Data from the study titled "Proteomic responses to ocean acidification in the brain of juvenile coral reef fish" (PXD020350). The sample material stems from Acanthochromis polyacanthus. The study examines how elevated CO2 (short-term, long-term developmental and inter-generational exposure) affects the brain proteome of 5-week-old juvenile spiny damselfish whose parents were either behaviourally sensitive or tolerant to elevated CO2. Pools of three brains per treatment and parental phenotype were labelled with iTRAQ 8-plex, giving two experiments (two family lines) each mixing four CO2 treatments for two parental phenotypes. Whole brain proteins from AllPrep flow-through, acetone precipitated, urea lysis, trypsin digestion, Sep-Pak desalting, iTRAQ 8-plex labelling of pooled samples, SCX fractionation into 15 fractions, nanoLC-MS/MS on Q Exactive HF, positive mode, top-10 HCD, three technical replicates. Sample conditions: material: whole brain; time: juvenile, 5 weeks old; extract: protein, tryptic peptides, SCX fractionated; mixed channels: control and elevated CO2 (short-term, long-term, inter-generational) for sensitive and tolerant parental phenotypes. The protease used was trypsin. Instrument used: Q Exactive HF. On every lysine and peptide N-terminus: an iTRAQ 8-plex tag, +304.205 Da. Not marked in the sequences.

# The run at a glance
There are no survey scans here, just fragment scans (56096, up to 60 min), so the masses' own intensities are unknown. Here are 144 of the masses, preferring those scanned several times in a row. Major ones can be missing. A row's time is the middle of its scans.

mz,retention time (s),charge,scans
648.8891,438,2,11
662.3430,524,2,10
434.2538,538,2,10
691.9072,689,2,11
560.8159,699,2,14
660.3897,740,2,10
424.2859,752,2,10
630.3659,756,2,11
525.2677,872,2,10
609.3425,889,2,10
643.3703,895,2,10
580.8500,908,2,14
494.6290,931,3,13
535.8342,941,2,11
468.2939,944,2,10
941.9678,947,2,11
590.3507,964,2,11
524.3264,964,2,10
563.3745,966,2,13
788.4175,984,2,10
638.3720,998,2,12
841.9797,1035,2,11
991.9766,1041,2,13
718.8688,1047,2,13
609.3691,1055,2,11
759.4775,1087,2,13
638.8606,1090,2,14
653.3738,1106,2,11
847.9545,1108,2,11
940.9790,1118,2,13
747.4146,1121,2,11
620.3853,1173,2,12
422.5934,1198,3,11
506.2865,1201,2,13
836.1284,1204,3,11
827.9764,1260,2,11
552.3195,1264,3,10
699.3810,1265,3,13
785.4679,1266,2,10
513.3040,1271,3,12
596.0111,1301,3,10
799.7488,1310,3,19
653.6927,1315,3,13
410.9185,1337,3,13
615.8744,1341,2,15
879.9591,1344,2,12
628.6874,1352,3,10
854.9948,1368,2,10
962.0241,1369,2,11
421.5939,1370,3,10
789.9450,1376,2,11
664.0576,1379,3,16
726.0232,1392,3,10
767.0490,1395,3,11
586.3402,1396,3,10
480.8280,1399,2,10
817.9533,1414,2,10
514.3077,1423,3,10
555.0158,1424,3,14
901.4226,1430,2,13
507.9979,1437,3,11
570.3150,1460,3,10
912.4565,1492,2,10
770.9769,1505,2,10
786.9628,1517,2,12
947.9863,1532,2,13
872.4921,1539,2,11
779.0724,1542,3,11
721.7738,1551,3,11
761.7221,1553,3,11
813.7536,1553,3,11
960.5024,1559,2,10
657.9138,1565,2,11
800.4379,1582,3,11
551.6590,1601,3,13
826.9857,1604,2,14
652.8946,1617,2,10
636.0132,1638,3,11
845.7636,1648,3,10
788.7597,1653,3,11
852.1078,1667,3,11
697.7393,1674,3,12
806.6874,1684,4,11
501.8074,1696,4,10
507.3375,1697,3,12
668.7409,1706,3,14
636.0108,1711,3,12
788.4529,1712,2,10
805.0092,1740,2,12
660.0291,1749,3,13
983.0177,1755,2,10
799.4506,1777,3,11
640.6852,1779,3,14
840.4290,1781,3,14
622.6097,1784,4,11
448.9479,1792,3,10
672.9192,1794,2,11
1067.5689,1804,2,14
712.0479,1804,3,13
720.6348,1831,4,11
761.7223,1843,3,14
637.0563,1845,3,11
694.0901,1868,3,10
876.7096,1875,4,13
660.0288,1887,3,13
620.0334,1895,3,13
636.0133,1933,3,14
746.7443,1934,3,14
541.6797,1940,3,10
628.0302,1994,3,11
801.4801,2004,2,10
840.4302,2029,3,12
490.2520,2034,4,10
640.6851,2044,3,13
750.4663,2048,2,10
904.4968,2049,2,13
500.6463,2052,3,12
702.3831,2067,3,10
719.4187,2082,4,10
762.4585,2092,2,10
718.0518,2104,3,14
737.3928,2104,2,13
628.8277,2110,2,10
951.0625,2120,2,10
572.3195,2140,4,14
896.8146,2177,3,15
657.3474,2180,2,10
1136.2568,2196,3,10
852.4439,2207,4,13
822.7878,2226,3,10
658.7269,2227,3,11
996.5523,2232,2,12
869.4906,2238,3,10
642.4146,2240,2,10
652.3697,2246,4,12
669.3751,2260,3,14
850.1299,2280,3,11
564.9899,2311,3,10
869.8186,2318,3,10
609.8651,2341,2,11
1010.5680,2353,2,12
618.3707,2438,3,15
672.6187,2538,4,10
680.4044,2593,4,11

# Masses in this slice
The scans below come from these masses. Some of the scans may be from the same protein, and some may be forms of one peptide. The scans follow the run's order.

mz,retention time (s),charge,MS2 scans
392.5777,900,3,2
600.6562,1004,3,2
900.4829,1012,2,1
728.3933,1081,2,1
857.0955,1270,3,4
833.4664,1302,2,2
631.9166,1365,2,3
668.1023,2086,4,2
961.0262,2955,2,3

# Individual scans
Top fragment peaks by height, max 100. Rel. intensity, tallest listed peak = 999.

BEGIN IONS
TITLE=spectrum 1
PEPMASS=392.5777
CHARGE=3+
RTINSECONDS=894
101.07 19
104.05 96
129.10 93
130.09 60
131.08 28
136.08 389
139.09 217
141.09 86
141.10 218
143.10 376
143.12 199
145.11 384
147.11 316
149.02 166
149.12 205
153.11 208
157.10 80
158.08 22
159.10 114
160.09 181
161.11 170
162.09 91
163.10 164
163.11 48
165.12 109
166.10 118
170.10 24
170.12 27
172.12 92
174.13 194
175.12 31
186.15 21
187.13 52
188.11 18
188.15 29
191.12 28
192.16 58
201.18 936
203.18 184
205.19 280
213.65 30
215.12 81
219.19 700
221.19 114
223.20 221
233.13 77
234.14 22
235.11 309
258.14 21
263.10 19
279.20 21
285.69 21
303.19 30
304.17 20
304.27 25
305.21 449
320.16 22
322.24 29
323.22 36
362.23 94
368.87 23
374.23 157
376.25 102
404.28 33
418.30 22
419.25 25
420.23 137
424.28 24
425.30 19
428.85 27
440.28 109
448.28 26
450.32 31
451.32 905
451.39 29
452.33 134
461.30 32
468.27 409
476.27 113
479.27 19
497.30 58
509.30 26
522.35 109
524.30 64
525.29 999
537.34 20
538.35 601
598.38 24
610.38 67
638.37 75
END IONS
Ranking: no confident match

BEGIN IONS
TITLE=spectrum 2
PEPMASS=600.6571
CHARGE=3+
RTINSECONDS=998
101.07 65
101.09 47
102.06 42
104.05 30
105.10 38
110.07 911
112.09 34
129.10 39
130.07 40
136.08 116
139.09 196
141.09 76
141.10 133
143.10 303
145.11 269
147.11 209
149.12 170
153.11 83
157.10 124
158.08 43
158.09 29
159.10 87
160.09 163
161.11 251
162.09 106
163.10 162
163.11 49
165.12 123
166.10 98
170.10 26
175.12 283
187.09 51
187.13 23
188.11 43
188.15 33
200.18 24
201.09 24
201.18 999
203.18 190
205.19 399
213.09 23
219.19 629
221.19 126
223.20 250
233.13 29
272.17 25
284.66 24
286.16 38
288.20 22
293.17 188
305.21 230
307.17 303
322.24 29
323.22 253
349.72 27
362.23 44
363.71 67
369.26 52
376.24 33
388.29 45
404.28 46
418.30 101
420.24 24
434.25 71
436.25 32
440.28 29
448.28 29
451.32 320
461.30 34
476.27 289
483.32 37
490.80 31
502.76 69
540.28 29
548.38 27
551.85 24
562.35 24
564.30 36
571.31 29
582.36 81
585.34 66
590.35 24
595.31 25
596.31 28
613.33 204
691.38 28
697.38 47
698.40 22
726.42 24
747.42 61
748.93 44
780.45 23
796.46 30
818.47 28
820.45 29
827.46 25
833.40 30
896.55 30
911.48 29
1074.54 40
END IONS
Ranking:
* GNHIYDVDMK (almost certain)
Marked peaks: imm(H) at 110.07; y1 at 451.32; b3++ at 307.17; b2 at 476.27; cleaved tag at 305.21; b3 at 613.33; imm(Y) at 136.08; y2 at 582.36; b6++ at 502.76; b4++ at 363.71; a3 at 585.34; y3 at 697.38; b1 at 362.23; y6 at 1074.54; imm(M) at 104.05; a2 at 448.28; y5 at 911.48; b3-NH3 at 596.31; b4 at 726.42

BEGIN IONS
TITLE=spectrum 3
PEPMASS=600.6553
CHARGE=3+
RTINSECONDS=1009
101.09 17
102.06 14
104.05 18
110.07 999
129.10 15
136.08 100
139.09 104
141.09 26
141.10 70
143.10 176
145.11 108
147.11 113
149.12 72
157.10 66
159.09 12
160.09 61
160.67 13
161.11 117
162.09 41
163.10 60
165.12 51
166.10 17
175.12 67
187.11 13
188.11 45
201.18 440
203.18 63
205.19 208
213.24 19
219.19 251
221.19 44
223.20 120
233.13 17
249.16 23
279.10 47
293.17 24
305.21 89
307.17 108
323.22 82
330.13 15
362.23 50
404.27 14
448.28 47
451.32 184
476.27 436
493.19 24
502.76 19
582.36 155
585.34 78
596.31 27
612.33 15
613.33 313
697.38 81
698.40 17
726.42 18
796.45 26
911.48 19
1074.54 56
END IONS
The same precursor as scan 2 and at about the same time. Shared peaks include scan 2's b3++, b4, b6++, y1, y2, y3, y5 and y6.
Ranking:
* GNHIYDVDMK (almost certain)
Marked peaks: imm(H) at 110.07; b2 at 476.27; b3 at 613.33; y1 at 451.32; y2 at 582.36; b3++ at 307.17; imm(Y) at 136.08; cleaved tag at 305.21; y3 at 697.38; a3 at 585.34; y6 at 1074.54; b1 at 362.23; a2 at 448.28; int. YD at 279.10; b3-NH3 at 596.31; y4 at 796.45; int. YDVD at 493.19; b6++ at 502.76; y5 at 911.48; b4 at 726.42; imm(M) at 104.05; int. DVD at 330.13

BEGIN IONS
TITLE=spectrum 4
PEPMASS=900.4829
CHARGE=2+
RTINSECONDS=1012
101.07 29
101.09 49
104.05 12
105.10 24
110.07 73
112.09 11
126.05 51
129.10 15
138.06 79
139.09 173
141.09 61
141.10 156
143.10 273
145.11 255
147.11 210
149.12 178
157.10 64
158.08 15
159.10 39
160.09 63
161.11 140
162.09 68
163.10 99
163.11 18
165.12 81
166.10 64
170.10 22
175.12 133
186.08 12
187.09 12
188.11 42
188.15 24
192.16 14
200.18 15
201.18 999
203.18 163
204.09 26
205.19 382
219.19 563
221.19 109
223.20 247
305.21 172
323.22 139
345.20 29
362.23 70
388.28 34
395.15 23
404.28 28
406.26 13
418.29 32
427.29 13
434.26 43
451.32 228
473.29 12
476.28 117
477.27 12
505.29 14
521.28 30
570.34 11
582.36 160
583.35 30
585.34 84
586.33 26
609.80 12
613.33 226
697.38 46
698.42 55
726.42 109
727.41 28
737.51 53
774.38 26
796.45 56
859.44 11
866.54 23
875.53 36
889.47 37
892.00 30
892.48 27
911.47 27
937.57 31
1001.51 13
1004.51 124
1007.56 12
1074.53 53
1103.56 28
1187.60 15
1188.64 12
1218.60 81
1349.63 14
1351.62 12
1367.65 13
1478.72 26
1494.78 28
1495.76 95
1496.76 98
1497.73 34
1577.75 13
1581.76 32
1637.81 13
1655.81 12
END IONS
The same neutral mass as scan 2, at another charge and at about the same time. The peaks in common include that scan's b2, b3, b4, y1, y2, y3, y5 and y6.
Ranking:
* GNHIYDVDMK (almost certain)
Marked peaks: y1 at 451.32; b3 at 613.33; cleaved tag at 305.21; y2 at 582.36; b6 at 1004.51; b2 at 476.28; b4 at 726.42; a3 at 585.34; b8 at 1218.60; imm(H) at 110.07; b1 at 362.23; y4 at 796.45; a4 at 698.42; y6 at 1074.53; y3 at 697.38; b5 at 889.47; b7 at 1103.56; y5 at 911.47; y7 at 1187.60; b9 at 1349.63; imm(M) at 104.05; b8++ at 609.80

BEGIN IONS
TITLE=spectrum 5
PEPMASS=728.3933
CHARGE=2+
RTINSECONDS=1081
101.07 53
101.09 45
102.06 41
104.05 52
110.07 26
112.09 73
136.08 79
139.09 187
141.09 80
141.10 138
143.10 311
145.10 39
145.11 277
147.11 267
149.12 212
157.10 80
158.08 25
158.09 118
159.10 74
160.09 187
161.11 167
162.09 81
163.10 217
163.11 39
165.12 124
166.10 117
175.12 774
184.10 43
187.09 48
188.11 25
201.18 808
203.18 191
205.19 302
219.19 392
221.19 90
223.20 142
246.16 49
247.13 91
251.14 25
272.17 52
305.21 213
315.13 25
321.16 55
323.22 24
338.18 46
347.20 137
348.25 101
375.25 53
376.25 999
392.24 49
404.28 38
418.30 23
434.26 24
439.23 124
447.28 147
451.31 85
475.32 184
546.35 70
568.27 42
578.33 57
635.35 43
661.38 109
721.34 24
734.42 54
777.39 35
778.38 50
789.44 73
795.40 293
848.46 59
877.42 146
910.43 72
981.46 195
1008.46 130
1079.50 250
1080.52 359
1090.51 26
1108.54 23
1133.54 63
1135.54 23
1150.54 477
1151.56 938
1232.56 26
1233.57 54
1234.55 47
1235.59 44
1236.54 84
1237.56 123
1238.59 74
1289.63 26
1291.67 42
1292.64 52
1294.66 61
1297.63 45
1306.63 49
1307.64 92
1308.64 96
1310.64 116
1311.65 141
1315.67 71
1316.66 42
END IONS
Ranking:
* AVADQVETYR (almost certain)
Marked peaks: b1 at 376.25; y1 at 175.12; y9 at 1080.52; y6 at 795.40; cleaved tag at 305.21; y8 at 981.46; b2 at 475.32; y3 at 439.23; y1-NH3 at 158.09; b4 at 661.38; a1 at 348.25; imm(Y) at 136.08; b5 at 789.44; imm(R-NH3) at 112.09; y7 at 910.43; b3 at 546.35; y2-NH3 at 321.16; imm(Q) at 101.07; y6-NH3 at 778.38; y2 at 338.18; y4 at 568.27; imm(E) at 102.06; y6-H2O at 777.39; int. ADQ at 315.13

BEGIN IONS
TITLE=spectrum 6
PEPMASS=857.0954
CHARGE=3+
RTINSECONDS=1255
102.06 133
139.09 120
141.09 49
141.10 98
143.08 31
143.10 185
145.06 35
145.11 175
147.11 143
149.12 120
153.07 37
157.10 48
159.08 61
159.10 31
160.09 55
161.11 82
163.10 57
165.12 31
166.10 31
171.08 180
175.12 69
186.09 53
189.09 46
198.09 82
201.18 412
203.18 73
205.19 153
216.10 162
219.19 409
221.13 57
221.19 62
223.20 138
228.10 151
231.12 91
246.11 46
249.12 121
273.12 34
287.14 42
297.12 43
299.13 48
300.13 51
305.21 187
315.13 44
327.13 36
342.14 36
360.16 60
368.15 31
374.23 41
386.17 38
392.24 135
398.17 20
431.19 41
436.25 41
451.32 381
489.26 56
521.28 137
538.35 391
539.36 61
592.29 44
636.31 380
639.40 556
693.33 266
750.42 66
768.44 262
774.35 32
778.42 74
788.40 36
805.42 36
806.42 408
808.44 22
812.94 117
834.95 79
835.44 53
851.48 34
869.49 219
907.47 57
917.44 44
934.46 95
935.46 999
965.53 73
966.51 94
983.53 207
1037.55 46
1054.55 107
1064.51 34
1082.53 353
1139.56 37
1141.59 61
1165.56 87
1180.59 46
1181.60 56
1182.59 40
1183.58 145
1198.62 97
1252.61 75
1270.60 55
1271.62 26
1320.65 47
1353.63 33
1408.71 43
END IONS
Ranking: no confident match
Part of the spectrum fits: SENGLEFTSTGSANTETSK [z=3] - y1 at 451.32; b2 at 521.28; y2 at 538.35; y3 at 639.40; y4 at 768.44; y5 at 869.49; y6 at 983.53; b8 at 1182.59; y9 at 1198.62

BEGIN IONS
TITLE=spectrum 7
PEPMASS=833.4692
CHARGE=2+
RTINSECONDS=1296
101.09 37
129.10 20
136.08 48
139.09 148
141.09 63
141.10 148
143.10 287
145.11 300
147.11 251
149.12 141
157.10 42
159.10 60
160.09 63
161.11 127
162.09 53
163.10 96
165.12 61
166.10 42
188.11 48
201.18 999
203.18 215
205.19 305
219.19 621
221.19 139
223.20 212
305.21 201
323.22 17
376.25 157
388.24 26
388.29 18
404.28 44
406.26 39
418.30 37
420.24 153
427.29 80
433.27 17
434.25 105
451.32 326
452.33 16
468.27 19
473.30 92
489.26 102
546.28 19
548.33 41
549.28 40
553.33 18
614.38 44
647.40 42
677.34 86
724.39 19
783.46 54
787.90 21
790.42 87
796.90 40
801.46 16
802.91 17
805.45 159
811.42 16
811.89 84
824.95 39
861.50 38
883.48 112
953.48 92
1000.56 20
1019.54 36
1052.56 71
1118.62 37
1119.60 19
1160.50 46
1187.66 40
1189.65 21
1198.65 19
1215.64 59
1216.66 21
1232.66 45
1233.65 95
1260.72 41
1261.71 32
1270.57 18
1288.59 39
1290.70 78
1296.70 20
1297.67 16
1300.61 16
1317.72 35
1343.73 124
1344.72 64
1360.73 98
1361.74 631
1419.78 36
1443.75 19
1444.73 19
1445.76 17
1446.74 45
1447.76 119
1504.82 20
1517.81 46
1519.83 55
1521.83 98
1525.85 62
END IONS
Ranking:
* DEQLYVYK (highly likely)
Marked peaks: y1 at 451.32; cleaved tag at 305.21; b1 at 420.24; b5 at 953.48; b4 at 790.42; b3 at 677.34; b6 at 1052.56; b7 at 1215.64; imm(Y) at 136.08; y2 at 614.38; b2 at 549.28; parent-NH3++ at 824.95

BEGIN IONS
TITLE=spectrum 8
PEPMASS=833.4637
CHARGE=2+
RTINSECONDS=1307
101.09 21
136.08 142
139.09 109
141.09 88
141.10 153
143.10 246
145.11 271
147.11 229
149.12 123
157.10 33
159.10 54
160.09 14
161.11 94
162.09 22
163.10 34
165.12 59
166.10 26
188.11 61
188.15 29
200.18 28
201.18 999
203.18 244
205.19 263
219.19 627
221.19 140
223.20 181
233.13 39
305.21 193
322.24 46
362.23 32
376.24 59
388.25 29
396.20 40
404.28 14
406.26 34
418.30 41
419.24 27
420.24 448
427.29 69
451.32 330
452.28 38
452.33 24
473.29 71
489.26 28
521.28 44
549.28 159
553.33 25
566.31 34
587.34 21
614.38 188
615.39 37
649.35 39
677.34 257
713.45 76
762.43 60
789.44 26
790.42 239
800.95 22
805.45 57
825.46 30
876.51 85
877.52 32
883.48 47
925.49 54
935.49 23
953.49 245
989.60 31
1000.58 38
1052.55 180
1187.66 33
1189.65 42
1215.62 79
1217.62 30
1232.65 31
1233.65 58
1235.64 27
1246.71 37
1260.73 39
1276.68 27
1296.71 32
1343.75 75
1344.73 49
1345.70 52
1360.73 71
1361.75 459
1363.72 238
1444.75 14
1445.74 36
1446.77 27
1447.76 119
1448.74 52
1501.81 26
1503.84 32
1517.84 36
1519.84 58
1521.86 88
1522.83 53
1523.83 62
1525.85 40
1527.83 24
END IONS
The same precursor as scan 7 and at about the same time. Shared peaks include that scan's b2, b3, b4, b5, b6, b7, y1 and y2.
Ranking:
* DEQLYVYK (almost certain)
Marked peaks: b1 at 420.24; y1 at 451.32; b3 at 677.34; b5 at 953.49; b4 at 790.42; cleaved tag at 305.21; y2 at 614.38; b6 at 1052.55; b2 at 549.28; imm(Y) at 136.08; y4 at 876.51; b7 at 1215.62; y3 at 713.45; a4 at 762.43; a5 at 925.49; a2 at 521.28; a3 at 649.35; y7 at 1246.71; y5 at 989.60; b5-H2O at 935.49

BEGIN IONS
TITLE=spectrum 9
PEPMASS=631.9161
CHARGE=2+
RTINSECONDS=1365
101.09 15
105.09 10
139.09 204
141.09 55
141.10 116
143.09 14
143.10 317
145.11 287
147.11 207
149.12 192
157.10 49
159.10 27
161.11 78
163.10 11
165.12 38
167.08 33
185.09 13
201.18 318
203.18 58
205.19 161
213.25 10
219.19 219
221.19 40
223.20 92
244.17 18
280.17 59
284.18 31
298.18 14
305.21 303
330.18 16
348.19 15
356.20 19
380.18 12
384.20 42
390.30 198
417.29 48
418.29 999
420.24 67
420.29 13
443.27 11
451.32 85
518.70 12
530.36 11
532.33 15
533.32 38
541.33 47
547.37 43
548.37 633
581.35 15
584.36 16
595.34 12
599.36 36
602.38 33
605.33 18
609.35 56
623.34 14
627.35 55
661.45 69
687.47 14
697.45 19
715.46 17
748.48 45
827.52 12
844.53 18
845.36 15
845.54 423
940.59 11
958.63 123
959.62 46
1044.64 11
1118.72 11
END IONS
Ranking: not identified

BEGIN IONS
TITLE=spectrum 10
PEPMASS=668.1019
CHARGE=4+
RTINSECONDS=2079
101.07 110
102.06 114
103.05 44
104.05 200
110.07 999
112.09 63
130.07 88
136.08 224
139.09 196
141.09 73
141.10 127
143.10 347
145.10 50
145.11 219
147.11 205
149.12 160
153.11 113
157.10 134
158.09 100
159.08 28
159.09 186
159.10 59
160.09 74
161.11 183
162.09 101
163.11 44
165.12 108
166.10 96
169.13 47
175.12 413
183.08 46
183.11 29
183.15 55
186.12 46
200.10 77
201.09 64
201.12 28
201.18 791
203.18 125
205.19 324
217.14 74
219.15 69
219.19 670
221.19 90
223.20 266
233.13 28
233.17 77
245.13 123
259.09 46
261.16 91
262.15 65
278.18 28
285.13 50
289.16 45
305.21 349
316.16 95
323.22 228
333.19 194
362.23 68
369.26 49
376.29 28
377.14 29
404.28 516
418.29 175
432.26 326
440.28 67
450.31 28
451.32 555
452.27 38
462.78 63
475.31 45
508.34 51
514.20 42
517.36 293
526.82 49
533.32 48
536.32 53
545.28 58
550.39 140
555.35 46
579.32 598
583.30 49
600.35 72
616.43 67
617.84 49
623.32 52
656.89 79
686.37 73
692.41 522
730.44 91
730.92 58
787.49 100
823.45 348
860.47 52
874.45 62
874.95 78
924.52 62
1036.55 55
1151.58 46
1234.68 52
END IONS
Ranking:
* VIVGNHFYHFDNVMLFVASR (almost certain)
Marked peaks: imm(H) at 110.07; y5 at 579.32; y6 at 692.41; b1 at 404.28; y1 at 175.12; cleaved tag at 305.21; y7 at 823.45; y4 at 432.26; b2 at 517.36; imm(Y) at 136.08; imm(M) at 104.05; y3 at 333.19; int. VG at 157.10; y2-NH3 at 245.13; y1-NH3 at 158.09; b5 at 787.49; y3-NH3 at 316.16; int. LF at 261.16; b12++ isotope at 874.95; int. LF-CO at 233.17; b9++ at 686.37; b3 at 616.43; y2 at 262.15; imm(R-NH3) at 112.09; b6++ at 462.78; b12++ at 874.45; b11+++ at 545.28; y9 at 1036.55; b7++ at 536.32; b8 at 1234.68; int. HF at 285.13; b12+++ at 583.30; b8++ at 617.84; y10 at 1151.58; int. HFDN at 514.20; int. FDN at 377.14; a1 at 376.29; int. AS at 159.08

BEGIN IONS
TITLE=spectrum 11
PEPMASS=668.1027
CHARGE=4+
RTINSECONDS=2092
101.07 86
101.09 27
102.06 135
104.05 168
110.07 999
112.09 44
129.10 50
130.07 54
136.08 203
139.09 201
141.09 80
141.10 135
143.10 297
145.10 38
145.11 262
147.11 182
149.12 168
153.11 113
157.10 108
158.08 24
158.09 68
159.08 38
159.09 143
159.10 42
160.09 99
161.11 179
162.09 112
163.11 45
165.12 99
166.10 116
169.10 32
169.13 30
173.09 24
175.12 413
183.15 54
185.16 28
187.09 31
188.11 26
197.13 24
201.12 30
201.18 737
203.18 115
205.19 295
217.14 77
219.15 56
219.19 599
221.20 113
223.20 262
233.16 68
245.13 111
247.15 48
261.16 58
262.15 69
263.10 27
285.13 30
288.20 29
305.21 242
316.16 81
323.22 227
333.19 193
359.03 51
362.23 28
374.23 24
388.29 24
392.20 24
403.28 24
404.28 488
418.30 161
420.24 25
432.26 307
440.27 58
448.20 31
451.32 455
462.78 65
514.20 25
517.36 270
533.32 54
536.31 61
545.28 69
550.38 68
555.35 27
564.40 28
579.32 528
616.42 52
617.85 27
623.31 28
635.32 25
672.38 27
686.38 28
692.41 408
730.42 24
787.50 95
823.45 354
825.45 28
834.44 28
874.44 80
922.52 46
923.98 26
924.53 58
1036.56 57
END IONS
Same precursor as scan 10 and at about the same time. Shared peaks include that scan's y1, y2, y3, y4, y5, y6, y7 and y9.
Ranking:
* VIVGNHFYHFDNVMLFVASR (almost certain)
Marked peaks: imm(H) at 110.07; y5 at 579.32; b1 at 404.28; y1 at 175.12; y6 at 692.41; y7 at 823.45; y4 at 432.26; b2 at 517.36; cleaved tag at 305.21; imm(Y) at 136.08; y3 at 333.19; imm(M) at 104.05; y2-NH3 at 245.13; int. VG at 157.10; b5 at 787.50; y3-NH3 at 316.16; b12++ at 874.44; b11+++ at 545.28; y2 at 262.15; y1-NH3 at 158.09; int. LF-CO at 233.16; b6++ at 462.78; b7++ at 536.31; int. LF at 261.16; y9 at 1036.56; int. FV-CO at 219.15; b3 at 616.42; int. VG-CO at 129.10; int. FV at 247.15; y8 at 922.52; imm(R-NH3) at 112.09; int. AS at 159.08; int. HFY at 448.20; int. HF at 285.13; b9++ at 686.38; b8++ at 617.85; int. FD at 263.10; b13++ at 923.98; int. HFDN at 514.20; int. MLF at 392.20

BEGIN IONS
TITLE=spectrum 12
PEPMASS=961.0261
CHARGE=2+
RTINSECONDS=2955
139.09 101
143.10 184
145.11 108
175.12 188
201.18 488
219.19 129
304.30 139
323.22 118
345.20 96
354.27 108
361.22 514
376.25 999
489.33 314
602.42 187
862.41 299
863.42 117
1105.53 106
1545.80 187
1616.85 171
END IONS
Ranking: unknown

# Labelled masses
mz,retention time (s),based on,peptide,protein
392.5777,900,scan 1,not assigned,-
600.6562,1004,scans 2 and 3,GNHIYDVDMK,Hemopexin (A0A3Q1EJR0)
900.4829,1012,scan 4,GNHIYDVDMK,Hemopexin (A0A3Q1EJR0)
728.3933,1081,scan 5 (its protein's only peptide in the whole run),AVADQVETYR,CDKN2A interacting protein N-terminal like (A0A3Q1GFK9) (rests on one peptide)
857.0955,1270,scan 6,not assigned,-
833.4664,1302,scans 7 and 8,DEQLYVYK,Hemopexin (A0A3Q1EJR0)
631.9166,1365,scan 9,not assigned,-
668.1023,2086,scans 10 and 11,VIVGNHFYHFDNVMLFVASR,Hemopexin (A0A3Q1EJR0)
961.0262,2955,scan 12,not assigned,-

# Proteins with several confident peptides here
- Scans 2, 3, 4, 7, 8, 10 and 11: 3 peptides of Hemopexin (A0A3Q1EJR0). These scans cover residues 335-342, 387-396 and 426-445 of its 462 residues.